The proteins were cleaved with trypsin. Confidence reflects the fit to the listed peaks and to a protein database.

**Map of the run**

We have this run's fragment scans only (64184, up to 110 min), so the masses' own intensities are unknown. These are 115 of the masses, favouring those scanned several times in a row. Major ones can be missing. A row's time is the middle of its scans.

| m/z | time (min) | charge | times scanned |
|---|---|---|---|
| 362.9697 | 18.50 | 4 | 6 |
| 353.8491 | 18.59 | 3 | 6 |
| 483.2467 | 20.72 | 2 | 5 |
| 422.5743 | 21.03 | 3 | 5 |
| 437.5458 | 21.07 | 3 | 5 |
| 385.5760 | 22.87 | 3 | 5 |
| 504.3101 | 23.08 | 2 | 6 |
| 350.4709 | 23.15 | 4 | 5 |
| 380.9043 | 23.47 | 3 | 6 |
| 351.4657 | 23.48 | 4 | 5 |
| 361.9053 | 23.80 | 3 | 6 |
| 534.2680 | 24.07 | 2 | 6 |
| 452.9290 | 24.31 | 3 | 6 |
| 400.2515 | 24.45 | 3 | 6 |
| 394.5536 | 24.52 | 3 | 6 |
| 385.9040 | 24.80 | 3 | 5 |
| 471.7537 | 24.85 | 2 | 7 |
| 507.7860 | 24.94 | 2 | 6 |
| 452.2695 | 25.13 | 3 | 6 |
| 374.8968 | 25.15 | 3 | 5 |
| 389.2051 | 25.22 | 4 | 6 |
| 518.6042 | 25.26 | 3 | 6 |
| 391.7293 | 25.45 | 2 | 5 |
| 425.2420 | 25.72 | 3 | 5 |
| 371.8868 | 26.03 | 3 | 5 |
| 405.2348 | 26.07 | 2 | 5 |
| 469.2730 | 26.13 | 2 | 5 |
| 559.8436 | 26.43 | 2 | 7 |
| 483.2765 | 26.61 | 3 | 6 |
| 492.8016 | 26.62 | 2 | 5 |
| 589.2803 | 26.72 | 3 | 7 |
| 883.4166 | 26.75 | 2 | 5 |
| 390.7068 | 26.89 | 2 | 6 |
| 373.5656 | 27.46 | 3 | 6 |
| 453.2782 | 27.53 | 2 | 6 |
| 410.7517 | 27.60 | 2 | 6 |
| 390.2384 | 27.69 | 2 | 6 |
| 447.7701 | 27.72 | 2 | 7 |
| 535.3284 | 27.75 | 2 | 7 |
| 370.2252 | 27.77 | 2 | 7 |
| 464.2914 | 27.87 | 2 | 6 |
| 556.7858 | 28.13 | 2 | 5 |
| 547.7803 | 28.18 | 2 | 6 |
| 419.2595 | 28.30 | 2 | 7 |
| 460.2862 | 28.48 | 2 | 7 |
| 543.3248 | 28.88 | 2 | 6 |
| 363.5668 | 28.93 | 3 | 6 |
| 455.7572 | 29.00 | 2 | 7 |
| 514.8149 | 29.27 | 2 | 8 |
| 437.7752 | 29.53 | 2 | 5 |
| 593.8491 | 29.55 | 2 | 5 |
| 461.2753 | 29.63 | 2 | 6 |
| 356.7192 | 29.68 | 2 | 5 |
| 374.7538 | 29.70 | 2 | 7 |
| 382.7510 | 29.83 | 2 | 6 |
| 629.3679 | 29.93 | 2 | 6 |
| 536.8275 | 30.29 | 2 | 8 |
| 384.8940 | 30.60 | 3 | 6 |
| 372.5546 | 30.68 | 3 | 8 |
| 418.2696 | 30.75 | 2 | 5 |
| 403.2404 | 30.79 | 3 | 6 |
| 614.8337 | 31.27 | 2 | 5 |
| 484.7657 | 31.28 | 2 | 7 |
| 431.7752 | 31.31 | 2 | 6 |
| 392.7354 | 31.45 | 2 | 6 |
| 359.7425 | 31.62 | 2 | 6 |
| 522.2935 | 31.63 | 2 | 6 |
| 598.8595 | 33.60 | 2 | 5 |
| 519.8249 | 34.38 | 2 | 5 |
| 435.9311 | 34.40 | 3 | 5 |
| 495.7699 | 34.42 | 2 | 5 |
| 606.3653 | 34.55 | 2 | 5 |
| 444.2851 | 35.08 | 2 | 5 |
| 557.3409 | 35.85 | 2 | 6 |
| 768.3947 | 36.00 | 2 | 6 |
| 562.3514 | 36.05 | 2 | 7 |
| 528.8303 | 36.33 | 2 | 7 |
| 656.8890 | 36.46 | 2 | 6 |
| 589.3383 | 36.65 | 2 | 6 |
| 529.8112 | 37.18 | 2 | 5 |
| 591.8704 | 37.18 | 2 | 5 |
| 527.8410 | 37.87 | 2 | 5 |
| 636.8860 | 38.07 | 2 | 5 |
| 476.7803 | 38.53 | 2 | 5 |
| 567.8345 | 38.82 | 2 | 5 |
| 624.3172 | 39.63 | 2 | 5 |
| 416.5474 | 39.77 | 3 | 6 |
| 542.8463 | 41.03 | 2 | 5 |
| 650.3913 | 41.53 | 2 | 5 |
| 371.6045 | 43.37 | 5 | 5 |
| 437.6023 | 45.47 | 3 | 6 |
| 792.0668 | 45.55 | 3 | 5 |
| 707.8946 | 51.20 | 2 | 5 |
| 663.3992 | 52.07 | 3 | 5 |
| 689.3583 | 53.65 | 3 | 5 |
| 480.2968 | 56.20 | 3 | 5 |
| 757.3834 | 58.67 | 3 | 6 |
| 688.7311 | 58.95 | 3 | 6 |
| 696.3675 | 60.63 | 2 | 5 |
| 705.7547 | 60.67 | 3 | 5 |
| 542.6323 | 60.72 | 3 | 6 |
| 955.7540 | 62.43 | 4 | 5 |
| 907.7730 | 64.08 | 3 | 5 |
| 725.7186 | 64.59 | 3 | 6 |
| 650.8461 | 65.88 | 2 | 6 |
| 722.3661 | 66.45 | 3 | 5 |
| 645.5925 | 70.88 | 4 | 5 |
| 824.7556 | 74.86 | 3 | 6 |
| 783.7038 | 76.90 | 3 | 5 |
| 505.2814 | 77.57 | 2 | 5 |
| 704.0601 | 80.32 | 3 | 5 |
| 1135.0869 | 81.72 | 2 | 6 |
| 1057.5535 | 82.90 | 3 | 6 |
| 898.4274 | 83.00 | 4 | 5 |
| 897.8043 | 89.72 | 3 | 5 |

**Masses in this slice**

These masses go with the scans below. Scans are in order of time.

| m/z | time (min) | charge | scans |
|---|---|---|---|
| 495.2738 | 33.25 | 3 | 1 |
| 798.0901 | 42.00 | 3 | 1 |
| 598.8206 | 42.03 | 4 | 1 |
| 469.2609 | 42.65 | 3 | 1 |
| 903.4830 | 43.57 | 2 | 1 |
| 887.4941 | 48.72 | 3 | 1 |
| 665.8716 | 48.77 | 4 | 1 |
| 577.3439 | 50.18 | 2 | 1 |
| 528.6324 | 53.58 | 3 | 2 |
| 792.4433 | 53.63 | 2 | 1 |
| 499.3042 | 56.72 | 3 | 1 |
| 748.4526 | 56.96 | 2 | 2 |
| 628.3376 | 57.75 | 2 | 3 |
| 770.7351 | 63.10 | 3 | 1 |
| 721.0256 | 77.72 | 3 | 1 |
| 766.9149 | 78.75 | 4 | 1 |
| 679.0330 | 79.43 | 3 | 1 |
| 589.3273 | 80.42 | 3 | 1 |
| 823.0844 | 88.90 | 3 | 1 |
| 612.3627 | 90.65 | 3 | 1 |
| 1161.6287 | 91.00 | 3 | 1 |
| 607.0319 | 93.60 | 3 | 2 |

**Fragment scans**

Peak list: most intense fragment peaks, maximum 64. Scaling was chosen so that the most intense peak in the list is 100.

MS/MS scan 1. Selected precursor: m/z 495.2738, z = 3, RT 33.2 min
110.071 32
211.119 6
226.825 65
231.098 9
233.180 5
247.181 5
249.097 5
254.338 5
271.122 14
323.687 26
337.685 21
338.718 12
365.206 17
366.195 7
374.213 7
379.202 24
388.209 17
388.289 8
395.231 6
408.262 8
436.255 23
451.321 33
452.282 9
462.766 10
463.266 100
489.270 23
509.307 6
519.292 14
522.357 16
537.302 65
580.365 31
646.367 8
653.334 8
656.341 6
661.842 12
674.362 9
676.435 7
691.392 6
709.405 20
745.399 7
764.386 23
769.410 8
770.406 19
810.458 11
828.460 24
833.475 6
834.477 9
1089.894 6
Interpreted peaks: 110.071 = immonium H, 231.098 = TE internal, 337.685 = b3²⁺, 379.202 = b4-H2O²⁺, 388.209 = b4²⁺, 408.262 = a1, 436.255 = b1, 451.321 = y1, 489.270 = prec-H2O³⁺, 509.307 = a2, 519.292 = b2-H2O, 537.302 = b2, 580.365 = y2, 646.367 = a3, 674.362 = b3, 691.392 = y3-H2O, 709.405 = y3, 810.458 = y4
Best hit: [+304.2071]-MTHTEEK[+304.2071], probability 99%

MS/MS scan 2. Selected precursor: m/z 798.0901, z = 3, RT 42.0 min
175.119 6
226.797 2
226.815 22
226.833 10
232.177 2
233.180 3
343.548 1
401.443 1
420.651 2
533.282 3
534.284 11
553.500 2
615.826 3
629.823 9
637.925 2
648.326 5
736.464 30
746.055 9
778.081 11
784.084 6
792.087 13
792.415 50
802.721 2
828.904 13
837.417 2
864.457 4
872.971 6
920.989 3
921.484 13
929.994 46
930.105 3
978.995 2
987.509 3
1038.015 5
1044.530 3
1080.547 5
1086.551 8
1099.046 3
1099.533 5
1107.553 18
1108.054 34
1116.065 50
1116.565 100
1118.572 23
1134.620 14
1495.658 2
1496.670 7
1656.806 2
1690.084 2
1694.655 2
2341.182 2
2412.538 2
Interpreted peaks: 175.119 = y1, 534.284 = b2, 629.823 = b9²⁺, 648.326 = b3, 736.464 = y3, 792.087 = prec-H2O³⁺, 792.415 = prec-NH3³⁺, 828.904 = b12²⁺, 864.457 = y12-NH3²⁺, 872.971 = y12²⁺, 920.989 = y13-H2O²⁺, 921.484 = y13-NH3²⁺, 929.994 = y13²⁺, 978.995 = y14-NH3²⁺, 987.509 = y14²⁺, 1134.620 = y6, 1656.806 = b12
Best hit: [+304.2071]-NDNPQAASRPWDK[+304.2071]ER, probability 90%

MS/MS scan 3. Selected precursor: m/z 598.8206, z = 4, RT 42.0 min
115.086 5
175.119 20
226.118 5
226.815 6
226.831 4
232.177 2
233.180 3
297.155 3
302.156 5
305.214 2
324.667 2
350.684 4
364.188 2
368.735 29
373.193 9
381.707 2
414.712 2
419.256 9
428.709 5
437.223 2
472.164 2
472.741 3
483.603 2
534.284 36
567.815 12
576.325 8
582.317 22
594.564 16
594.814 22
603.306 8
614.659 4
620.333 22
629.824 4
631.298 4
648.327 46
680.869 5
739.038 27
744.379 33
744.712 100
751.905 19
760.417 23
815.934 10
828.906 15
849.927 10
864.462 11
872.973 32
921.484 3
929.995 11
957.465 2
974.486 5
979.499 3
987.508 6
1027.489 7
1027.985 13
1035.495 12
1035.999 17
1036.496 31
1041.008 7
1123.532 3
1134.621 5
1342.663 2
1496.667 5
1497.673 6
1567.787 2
The same neutral mass as scan 2, in a different charge state and at about the same time. Shared peaks include that scan's b3, b9²⁺, b12²⁺, y1, y6, y12²⁺, y13²⁺ and y14²⁺.
Interpreted peaks: 175.119 = y1, 226.118 = PQ internal, 297.155 = PQA internal, 305.214 = cleaved tag, 368.735 = y3²⁺, 419.256 = b1, 483.603 = y9³⁺, 534.284 = b2, 567.815 = y6²⁺, 582.317 = y12³⁺, 594.564 = prec-NH3⁴⁺, 594.814 = prec-NH3⁴⁺+i, 620.333 = y13³⁺, 629.824 = b9²⁺, 631.298 = b3-NH3, 648.327 = b3, 680.869 = y8-NH3²⁺, 751.905 = y10-NH3²⁺, 760.417 = y10²⁺, 815.934 = y11-NH3²⁺, 828.906 = b12²⁺, 864.462 = y12-NH3²⁺, 872.973 = y12²⁺, 921.484 = y13-NH3²⁺, 929.995 = y13²⁺, 987.508 = y14²⁺, 1134.621 = y6
Best hit: [+304.2071]-NDNPQAASRPWDK[+304.2071]ER, probability 99%

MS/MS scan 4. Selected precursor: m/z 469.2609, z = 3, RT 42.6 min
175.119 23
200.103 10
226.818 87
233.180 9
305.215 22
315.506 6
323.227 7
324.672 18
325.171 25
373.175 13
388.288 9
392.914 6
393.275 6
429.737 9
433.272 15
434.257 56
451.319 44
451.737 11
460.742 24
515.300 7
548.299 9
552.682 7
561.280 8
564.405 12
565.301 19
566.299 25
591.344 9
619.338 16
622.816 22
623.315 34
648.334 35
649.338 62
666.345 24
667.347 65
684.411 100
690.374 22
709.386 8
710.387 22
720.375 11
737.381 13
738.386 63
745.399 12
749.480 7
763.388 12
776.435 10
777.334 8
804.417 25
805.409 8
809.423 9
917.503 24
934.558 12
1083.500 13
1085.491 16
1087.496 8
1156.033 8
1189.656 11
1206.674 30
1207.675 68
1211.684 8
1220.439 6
Interpreted peaks: none
Best hit: unassigned

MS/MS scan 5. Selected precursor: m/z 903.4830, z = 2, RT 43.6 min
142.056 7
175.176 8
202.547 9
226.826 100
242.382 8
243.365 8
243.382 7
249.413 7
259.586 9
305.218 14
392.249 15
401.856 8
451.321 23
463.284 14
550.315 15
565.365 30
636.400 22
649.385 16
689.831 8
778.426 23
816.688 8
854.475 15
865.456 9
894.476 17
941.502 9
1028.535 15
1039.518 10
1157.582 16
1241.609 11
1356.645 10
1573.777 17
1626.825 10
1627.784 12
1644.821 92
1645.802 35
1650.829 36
Interpreted peaks: 392.249 = b1, 451.321 = y1, 463.284 = b2, 550.315 = b3, 565.365 = y2, 636.400 = y3, 649.385 = b4, 778.426 = b5, 854.475 = y5, 865.456 = b6, 894.476 = prec-H2O²⁺, 941.502 = y6, 1028.535 = y7, 1039.518 = b8, 1157.582 = y8, 1241.609 = b10
Best hit: [+304.2071]-SASVESSSMANK[+304.2071], probability 99%

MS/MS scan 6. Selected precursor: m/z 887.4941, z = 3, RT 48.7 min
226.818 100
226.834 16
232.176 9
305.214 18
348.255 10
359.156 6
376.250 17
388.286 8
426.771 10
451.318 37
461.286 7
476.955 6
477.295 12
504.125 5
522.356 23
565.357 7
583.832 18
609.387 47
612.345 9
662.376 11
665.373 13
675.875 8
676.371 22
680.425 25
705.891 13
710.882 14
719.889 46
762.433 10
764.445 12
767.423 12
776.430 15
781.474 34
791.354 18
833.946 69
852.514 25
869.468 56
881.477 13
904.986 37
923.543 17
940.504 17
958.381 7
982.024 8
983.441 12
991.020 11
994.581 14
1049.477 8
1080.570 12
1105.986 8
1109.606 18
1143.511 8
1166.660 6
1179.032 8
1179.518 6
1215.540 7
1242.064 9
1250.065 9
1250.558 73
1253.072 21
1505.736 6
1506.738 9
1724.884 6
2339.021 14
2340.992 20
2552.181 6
Interpreted peaks: 305.214 = cleaved tag, 426.771 = b2²⁺, 451.318 = y1, 522.356 = y2, 583.832 = b5²⁺, 609.387 = y3, 612.345 = b6²⁺, 676.371 = b7²⁺, 680.425 = y4, 710.882 = b8-H2O²⁺, 719.889 = b8²⁺, 764.445 = y5-NH3, 767.423 = b9-H2O²⁺, 776.430 = b9²⁺, 781.474 = y5, 833.946 = b10²⁺, 852.514 = y6, 869.468 = b11²⁺, 881.477 = prec-H2O³⁺, 904.986 = b12²⁺, 923.543 = y7, 940.504 = b13²⁺, 982.024 = b14-H2O²⁺, 991.020 = b14²⁺, 994.581 = y8, 1109.606 = y9, 1166.660 = b5
Best hit: [+304.2071]-K[+304.2071]DANEGQSIDAAATASAK[+304.2071], probability 99%

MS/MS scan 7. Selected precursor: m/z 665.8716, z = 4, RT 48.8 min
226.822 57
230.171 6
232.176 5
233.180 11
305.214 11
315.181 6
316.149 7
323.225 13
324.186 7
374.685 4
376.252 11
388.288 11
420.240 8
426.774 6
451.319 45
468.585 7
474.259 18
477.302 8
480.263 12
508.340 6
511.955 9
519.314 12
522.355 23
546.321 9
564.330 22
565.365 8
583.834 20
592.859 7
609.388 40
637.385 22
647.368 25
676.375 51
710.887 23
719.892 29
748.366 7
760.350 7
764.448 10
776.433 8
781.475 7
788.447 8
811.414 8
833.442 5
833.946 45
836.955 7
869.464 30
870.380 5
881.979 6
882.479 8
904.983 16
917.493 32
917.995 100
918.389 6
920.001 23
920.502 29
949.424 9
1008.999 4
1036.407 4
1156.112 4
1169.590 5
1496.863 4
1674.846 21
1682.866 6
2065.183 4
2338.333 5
Same neutral mass as scan 6, in a different charge state and at about the same time. The peaks in common include that scan's b9²⁺, b10²⁺, b11²⁺, b12²⁺, y1, y2, y3 and y5.
Interpreted peaks: 305.214 = cleaved tag, 316.149 = SID internal, 426.774 = b2²⁺, 451.319 = y1, 519.314 = b4²⁺, 522.355 = y2, 583.834 = b5²⁺, 609.388 = y3, 676.375 = b7²⁺, 710.887 = b8-H2O²⁺, 719.892 = b8²⁺, 764.448 = y5-NH3, 776.433 = b9²⁺, 781.475 = y5, 833.946 = b10²⁺, 869.464 = b11²⁺, 904.983 = b12²⁺
Best hit: [+304.2071]-K[+304.2071]DANEGQSIDAAATASAK[+304.2071], probability 99%

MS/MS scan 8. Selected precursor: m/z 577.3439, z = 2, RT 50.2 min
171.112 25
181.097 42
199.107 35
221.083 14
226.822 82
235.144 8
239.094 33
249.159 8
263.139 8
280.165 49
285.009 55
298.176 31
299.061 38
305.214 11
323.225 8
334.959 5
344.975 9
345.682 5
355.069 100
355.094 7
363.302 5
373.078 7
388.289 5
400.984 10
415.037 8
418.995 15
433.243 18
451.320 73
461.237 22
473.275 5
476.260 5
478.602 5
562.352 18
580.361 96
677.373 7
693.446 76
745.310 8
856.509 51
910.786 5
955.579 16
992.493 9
Interpreted peaks: 280.165 = b3-H2O, 298.176 = b3, 305.214 = cleaved tag, 433.243 = a4, 451.320 = y1, 461.237 = b4, 562.352 = y2-H2O, 580.361 = y2, 693.446 = y3, 856.509 = y4
Best hit: [+42.0106]-IAAYIEK[+304.2071], probability 95%

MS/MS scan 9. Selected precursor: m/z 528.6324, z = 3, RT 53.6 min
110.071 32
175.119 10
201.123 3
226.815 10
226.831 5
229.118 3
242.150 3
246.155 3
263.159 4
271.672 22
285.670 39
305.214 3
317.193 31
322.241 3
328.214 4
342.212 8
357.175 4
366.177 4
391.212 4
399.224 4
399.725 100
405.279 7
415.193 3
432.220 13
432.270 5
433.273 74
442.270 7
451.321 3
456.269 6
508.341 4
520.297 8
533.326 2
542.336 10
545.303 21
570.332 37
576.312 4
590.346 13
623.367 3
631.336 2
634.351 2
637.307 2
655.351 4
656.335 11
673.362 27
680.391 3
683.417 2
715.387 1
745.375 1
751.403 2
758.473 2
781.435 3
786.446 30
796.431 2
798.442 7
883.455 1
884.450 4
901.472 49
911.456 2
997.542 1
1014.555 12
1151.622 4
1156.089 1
Interpreted peaks: 110.071 = immonium H, 175.119 = y1, 201.123 = LD-CO internal, 229.118 = LD internal, 242.150 = IQ internal, 246.155 = y2, 285.670 = b2²⁺, 305.214 = cleaved tag, 317.193 = y3, 342.212 = b3²⁺, 357.175 = DIQ internal, 366.177 = HLD internal, 391.212 = b4-NH3²⁺, 399.725 = b4²⁺, 405.279 = a1, 415.193 = y4-NH3, 432.220 = y4, 433.273 = b1, 456.269 = b5²⁺, 520.297 = b6²⁺, 542.336 = a2, 545.303 = y5, 570.332 = b2, 576.312 = y10²⁺, 634.351 = b8²⁺, 655.351 = y6-H2O, 656.335 = y6-NH3, 673.362 = y6, 683.417 = b3, 786.446 = y7, 798.442 = b4, 883.455 = y8-H2O, 884.450 = y8-NH3, 901.472 = y8, 1014.555 = y9, 1151.622 = y10
Best hit: [+304.2071]-QHLDIQLDAAR, probability 99%

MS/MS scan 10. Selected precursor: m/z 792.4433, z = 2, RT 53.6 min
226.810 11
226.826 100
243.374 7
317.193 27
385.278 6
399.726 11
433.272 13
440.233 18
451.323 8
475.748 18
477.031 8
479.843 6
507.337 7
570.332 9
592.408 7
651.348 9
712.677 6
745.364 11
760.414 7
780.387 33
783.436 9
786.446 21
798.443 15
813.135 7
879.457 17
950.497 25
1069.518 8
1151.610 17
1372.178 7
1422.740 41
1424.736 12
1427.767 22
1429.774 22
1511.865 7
Same neutral mass as scan 9, in a different charge state and at about the same time. Recurring here: scan 9's b1, b2, b4, y3, y7 and y10.
Interpreted peaks: 317.193 = y3, 433.272 = b1, 570.332 = b2, 783.436 = prec-H2O²⁺, 786.446 = y7, 798.443 = b4, 1151.610 = y10
Best hit: [+304.2071]-QHLDIQLDAAR, probability 90%

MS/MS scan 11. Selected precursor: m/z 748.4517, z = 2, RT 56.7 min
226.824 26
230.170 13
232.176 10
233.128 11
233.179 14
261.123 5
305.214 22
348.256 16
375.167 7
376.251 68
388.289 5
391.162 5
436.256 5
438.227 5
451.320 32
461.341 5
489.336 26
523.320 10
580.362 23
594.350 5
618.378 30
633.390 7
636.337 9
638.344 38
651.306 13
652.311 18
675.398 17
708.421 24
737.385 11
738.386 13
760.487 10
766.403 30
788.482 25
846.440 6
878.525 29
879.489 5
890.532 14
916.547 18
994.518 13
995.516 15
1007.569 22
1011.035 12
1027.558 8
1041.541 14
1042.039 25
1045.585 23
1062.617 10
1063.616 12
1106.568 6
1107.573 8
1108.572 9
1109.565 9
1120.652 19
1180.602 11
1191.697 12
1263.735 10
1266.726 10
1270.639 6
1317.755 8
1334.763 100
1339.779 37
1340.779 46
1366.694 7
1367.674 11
Interpreted peaks: 305.214 = cleaved tag, 348.256 = a1, 376.251 = b1, 451.320 = y1, 461.341 = a2, 489.336 = b2, 580.362 = y2, 618.378 = b3, 675.398 = b4, 708.421 = y3, 760.487 = a5, 788.482 = b5, 878.525 = y5, 916.547 = b6, 1007.569 = y6, 1045.585 = b7, 1120.652 = y7
Best hit: [+304.2071]-AIEGLQEK[+304.2071], probability 99%

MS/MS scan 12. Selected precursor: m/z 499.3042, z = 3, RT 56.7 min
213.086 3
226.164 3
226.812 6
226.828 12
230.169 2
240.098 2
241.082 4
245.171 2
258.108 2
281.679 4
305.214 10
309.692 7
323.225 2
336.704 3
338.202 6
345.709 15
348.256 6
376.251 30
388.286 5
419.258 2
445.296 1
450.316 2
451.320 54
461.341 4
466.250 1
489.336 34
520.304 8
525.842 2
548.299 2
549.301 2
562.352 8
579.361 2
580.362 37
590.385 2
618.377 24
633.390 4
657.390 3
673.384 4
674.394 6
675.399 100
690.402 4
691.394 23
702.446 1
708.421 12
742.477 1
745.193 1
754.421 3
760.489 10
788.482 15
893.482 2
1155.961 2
The same neutral mass as scan 11, at another charge and at about the same time. Shared peaks include that scan's b1, b2, b3, b4, b5, y1, y2 and y3.
Interpreted peaks: 226.164 = y1²⁺, 240.098 = QE-H2O internal, 258.108 = QE internal, 281.679 = y2-H2O²⁺, 305.214 = cleaved tag, 345.709 = y3-H2O²⁺, 348.256 = a1, 376.251 = b1, 451.320 = y1, 461.341 = a2, 489.336 = b2, 562.352 = y2-H2O, 580.362 = y2, 590.385 = a3, 618.377 = b3, 657.390 = b4-H2O, 675.399 = b4, 691.394 = y3-NH3, 708.421 = y3, 760.489 = a5, 788.482 = b5
Best hit: [+304.2071]-AIEGLQEK[+304.2071], probability 99%

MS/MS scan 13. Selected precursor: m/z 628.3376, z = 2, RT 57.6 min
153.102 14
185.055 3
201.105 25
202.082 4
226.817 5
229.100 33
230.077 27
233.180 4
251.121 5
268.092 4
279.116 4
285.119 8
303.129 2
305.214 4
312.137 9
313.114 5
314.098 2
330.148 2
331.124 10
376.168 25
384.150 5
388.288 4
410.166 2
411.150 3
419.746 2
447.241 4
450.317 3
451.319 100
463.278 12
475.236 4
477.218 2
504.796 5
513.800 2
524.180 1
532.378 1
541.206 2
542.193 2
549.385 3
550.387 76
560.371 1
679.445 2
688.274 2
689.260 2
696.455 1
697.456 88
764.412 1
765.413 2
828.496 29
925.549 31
Interpreted peaks: 201.105 = PM-CO internal, 202.082 = a2, 229.100 = PM internal, 230.077 = b2, 251.121 = MF-CO internal, 279.116 = MF internal, 303.129 = a3, 305.214 = cleaved tag, 312.137 = TPM-H2O internal, 313.114 = b3-H2O, 314.098 = b3-NH3, 330.148 = TPM internal, 331.124 = b3, 376.168 = PMF internal, 410.166 = b4-H2O, 411.150 = b4-NH3, 451.319 = y1, 463.278 = y5²⁺, 475.236 = PMFV internal, 477.218 = TPMF internal, 504.796 = y6-H2O²⁺, 513.800 = y6²⁺, 532.378 = y2-H2O, 541.206 = b5-H2O, 542.193 = b5-NH3, 550.387 = y2, 679.445 = y3-H2O, 688.274 = b6-H2O, 689.260 = b6-NH3, 697.456 = y3, 828.496 = y4, 925.549 = y5
Best hit: DNTPMFVK[+304.2071], probability 99%

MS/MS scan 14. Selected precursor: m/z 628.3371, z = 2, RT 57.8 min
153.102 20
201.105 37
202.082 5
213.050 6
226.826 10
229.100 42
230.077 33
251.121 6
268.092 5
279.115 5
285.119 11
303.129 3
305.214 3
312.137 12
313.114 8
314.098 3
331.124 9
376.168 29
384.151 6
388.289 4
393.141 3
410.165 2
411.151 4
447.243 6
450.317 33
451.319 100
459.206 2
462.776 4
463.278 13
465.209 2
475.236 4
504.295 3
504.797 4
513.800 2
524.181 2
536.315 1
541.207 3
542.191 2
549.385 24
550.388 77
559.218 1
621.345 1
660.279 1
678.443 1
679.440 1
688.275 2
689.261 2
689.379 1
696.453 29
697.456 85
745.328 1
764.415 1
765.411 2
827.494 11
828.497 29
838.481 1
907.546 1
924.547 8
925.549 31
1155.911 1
The same precursor as scan 13 and at about the same time. The peaks in common include scan 13's b3, y1, y2, y3, y4, y5, y5²⁺ and y6²⁺.
Interpreted peaks: 201.105 = PM-CO internal, 202.082 = a2, 213.050 = b2-NH3, 229.100 = PM internal, 230.077 = b2, 251.121 = MF-CO internal, 279.115 = MF internal, 303.129 = a3, 305.214 = cleaved tag, 313.114 = b3-H2O, 314.098 = b3-NH3, 331.124 = b3, 376.168 = PMF internal, 410.165 = b4-H2O, 411.151 = b4-NH3, 451.319 = y1, 463.278 = y5²⁺, 475.236 = PMFV internal, 504.797 = y6-H2O²⁺, 513.800 = y6²⁺, 541.207 = b5-H2O, 542.191 = b5-NH3, 550.388 = y2, 559.218 = b5, 688.275 = b6-H2O, 689.261 = b6-NH3, 697.456 = y3, 828.497 = y4, 925.549 = y5
Best hit: DNTPMFVK[+304.2071], probability 99%

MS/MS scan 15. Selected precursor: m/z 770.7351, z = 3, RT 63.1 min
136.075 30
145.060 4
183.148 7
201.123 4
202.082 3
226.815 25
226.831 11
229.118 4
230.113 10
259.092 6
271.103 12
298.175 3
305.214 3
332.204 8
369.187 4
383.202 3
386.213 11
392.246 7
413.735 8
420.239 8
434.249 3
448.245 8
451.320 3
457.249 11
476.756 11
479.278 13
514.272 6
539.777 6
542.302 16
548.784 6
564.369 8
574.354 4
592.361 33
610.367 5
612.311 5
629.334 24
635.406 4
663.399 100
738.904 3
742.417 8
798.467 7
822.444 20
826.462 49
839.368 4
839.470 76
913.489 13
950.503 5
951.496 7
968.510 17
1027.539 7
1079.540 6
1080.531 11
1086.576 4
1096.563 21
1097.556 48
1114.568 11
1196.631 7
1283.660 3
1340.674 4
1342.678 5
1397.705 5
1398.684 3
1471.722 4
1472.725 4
Interpreted peaks: 136.075 = immonium Y, 145.060 = SG internal, 201.123 = SL internal, 202.082 = SGG internal, 229.118 = VE internal, 230.113 = y2, 259.092 = EE internal, 298.175 = PLS internal, 305.214 = cleaved tag, 369.187 = y3-NH3, 386.213 = y3, 392.246 = b1, 420.239 = y8²⁺, 479.278 = b2, 542.302 = y5, 564.369 = a3, 574.354 = b3-H2O, 592.361 = b3, 610.367 = PLSGVR internal, 612.311 = y6-NH3, 629.334 = y6, 635.406 = a4, 663.399 = b4, 742.417 = y7, 798.467 = a5, 822.444 = y8-NH3, 826.462 = b5, 839.470 = y8, 913.489 = b6, 950.503 = y9-H2O, 951.496 = y9-NH3, 968.510 = y9, 1027.539 = b8, 1079.540 = y10-H2O, 1080.531 = y10-NH3, 1086.576 = a9, 1096.563 = b9-H2O, 1097.556 = y10, 1114.568 = b9, 1196.631 = y11, 1283.660 = y12, 1340.674 = y13, 1342.678 = b11, 1397.705 = y14, 1471.722 = b12, 1472.725 = b12+i
Best hit: [+304.2071]-SSLAYSGGSVEEPLSGVRPN, probability 99%

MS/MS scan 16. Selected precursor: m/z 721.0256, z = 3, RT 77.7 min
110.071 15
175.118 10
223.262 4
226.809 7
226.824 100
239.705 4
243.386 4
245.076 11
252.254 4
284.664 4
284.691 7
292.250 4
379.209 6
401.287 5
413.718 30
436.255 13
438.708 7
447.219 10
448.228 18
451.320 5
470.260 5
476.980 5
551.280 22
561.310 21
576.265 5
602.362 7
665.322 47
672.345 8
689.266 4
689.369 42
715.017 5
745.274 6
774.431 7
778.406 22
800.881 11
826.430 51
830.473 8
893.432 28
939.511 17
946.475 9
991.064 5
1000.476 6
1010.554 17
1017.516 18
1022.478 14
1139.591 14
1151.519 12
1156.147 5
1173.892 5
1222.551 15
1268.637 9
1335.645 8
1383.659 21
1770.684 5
Interpreted peaks: 110.071 = immonium H, 175.118 = y1, 245.076 = DE internal, 379.209 = LHQ internal, 413.718 = y6²⁺, 436.255 = b1, 448.228 = y3, 470.260 = y7²⁺, 551.280 = b2, 561.310 = y4, 665.322 = b3, 672.345 = y5-NH3, 689.369 = y5, 715.017 = prec-H2O³⁺, 778.406 = b4, 800.881 = b11²⁺, 826.430 = y6, 893.432 = b5, 939.511 = y7, 1010.554 = y8, 1022.478 = b6, 1139.591 = y9, 1151.519 = b7, 1222.551 = b8, 1268.637 = y10, 1335.645 = b9, 1383.659 = y11
Best hit: [+304.2071]-MDNIDEEALHQIWSR, probability 99%

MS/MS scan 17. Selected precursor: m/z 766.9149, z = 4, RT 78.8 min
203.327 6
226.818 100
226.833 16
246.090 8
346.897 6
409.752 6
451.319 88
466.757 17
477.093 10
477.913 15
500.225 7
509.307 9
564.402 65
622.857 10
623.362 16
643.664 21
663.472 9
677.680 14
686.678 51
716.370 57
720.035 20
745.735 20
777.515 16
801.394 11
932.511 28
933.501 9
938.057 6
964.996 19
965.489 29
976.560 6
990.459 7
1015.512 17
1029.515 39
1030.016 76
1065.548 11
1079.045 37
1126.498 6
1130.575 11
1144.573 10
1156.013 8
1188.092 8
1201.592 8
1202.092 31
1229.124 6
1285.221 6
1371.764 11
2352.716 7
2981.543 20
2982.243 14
Interpreted peaks: 246.090 = MN internal, 451.319 = y1, 466.757 = b5²⁺, 477.913 = b9³⁺, 500.225 = DMRP internal, 564.402 = y2, 643.664 = b14³⁺, 663.472 = y3, 686.678 = b15³⁺, 716.370 = b9²⁺, 777.515 = y4, 801.394 = b18³⁺, 932.511 = b5, 964.996 = b14²⁺, 965.489 = b14²⁺+i, 1029.515 = b15²⁺, 1030.016 = b15²⁺+i, 1079.045 = b16²⁺, 1144.573 = b17²⁺, 1201.592 = b18²⁺
Best hit: [+304.2071]-NREIDMRPDPITADEVMNVIK[+304.2071], probability 90%

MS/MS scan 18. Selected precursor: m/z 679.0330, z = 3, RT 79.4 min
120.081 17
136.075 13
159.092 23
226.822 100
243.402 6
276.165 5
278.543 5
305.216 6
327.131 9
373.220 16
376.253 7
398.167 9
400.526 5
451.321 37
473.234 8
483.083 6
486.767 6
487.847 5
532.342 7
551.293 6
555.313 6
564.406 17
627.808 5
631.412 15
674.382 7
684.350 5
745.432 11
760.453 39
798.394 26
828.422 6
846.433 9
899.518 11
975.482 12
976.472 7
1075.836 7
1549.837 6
Interpreted peaks: 159.092 = immonium W, 276.165 = y2, 305.216 = cleaved tag, 373.220 = y3, 376.253 = b1, 532.342 = b3, 631.412 = b4, 674.382 = y6, 760.453 = b5, 828.422 = y8-H2O, 846.433 = y8, 975.482 = y9
Best hit: [+304.2071]-AVGVEWLEGDSTIPTR with an M+1 precursor, probability 99%

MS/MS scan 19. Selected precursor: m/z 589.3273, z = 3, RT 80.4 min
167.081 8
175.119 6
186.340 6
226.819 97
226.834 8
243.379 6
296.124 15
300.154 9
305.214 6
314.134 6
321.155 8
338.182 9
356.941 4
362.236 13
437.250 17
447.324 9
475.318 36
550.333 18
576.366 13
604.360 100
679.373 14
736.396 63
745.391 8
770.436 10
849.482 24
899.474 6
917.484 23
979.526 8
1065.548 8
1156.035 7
Interpreted peaks: 175.119 = y1, 296.124 = EPS-H2O internal, 300.154 = ELG internal, 305.214 = cleaved tag, 314.134 = EPS internal, 321.155 = y2-NH3, 338.182 = y2, 362.236 = b1, 437.250 = y3, 447.324 = a2, 475.318 = b2, 550.333 = y4, 576.366 = a3, 604.360 = b3, 679.373 = y5, 736.396 = y6, 770.436 = b5-H2O, 849.482 = y7, 899.474 = b6-H2O, 917.484 = b6, 1065.548 = y9
Best hit: [+304.2071]-GLEPSELGELVYR, probability 99%

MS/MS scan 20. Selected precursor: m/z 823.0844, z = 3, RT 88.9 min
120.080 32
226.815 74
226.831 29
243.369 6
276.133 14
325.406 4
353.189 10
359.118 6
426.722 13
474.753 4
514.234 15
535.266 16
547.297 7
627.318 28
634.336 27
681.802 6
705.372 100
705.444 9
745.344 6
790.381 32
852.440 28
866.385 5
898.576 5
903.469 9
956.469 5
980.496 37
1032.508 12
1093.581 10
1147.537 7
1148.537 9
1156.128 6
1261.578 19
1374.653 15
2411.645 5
Interpreted peaks: 120.080 = immonium F, 276.133 = FQ internal, 359.118 = NDE internal, 514.234 = y5, 535.266 = b2, 627.318 = y6, 634.336 = b3, 705.372 = b4, 790.381 = y7, 852.440 = b5, 903.469 = y8, 980.496 = b6, 1032.508 = y9, 1093.581 = b7, 1147.537 = y10, 1148.537 = y10+i, 1261.578 = y11, 1374.653 = y12
Best hit: [+304.2071]-DDVAFQIINDELYLD[-18.0106]GNAR, probability 85%

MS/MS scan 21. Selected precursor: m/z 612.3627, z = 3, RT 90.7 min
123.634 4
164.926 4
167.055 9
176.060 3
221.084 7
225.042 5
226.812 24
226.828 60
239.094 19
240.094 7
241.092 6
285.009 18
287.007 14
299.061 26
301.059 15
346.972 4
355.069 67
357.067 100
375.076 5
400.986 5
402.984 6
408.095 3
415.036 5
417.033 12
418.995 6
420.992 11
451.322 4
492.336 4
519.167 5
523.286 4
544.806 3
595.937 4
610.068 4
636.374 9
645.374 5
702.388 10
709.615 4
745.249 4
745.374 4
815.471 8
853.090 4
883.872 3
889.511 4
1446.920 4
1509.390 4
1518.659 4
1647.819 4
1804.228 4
Interpreted peaks: 523.286 = b2, 636.374 = b3, 645.374 = y7, 702.388 = y8, 815.471 = y9, 889.511 = b6-H2O
Best hit: [+304.2071]-AM[+15.9949]LLGTLLGAGSALAR, probability 90%

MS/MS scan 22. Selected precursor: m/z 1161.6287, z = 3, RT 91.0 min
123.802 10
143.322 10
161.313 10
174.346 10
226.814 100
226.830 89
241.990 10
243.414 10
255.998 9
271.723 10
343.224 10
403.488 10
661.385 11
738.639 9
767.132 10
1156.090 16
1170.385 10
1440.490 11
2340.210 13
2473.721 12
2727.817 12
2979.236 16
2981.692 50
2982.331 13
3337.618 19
Interpreted peaks: none
Best hit: no reliable match

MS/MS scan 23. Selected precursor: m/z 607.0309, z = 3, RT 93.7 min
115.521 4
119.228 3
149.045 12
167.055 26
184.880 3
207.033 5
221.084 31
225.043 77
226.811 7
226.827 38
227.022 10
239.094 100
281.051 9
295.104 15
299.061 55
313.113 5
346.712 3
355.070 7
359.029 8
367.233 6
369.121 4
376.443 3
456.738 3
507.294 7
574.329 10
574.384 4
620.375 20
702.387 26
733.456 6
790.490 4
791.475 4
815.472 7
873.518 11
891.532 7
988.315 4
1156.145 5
Compared with scan 21, the neutral mass is about 16.00 Da lighter. Recurring here: scan 21's y8 and y9. Moved by the same mass: scan 21's b2 to 507.294, b3 to 620.375.
Interpreted peaks: 507.294 = b2, 574.329 = y6, 620.375 = b3, 702.387 = y8, 733.456 = b4, 790.490 = b5, 815.472 = y9, 873.518 = b6-H2O, 891.532 = b6
Best hit: [+304.2071]-AMLLGTLLGAGSALAR, probability 99%

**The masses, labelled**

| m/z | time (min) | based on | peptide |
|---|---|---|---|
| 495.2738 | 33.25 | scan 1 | [+304.2071]-MTHTEEK[+304.2071] |
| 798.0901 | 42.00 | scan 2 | [+304.2071]-NDNPQAASRPWDK[+304.2071]ER |
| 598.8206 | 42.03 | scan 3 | [+304.2071]-NDNPQAASRPWDK[+304.2071]ER |
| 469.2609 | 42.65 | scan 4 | no label |
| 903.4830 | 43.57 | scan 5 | [+304.2071]-SASVESSSMANK[+304.2071] |
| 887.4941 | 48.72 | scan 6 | [+304.2071]-K[+304.2071]DANEGQSIDAAATASAK[+304.2071] |
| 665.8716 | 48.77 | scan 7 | [+304.2071]-K[+304.2071]DANEGQSIDAAATASAK[+304.2071] |
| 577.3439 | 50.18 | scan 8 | [+42.0106]-IAAYIEK[+304.2071] |
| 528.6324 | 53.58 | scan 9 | [+304.2071]-QHLDIQLDAAR |
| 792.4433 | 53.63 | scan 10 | [+304.2071]-QHLDIQLDAAR |
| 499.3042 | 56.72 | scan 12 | [+304.2071]-AIEGLQEK[+304.2071] |
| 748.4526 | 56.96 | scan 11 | [+304.2071]-AIEGLQEK[+304.2071] |
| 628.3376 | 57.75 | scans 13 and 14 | DNTPMFVK[+304.2071] |
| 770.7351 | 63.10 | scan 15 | [+304.2071]-SSLAYSGGSVEEPLSGVRPN |
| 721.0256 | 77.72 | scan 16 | [+304.2071]-MDNIDEEALHQIWSR |
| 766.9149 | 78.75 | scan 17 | [+304.2071]-NREIDMRPDPITADEVMNVIK[+304.2071] |
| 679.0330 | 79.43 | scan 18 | [+304.2071]-AVGVEWLEGDSTIPTR with an M+1 precursor |
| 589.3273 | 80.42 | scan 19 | [+304.2071]-GLEPSELGELVYR |
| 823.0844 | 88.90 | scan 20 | [+304.2071]-DDVAFQIINDELYLD[-18.0106]GNAR |
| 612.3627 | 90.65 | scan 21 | [+304.2071]-AM[+15.9949]LLGTLLGAGSALAR |
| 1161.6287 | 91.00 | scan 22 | no label |
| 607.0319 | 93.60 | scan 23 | [+304.2071]-AMLLGTLLGAGSALAR |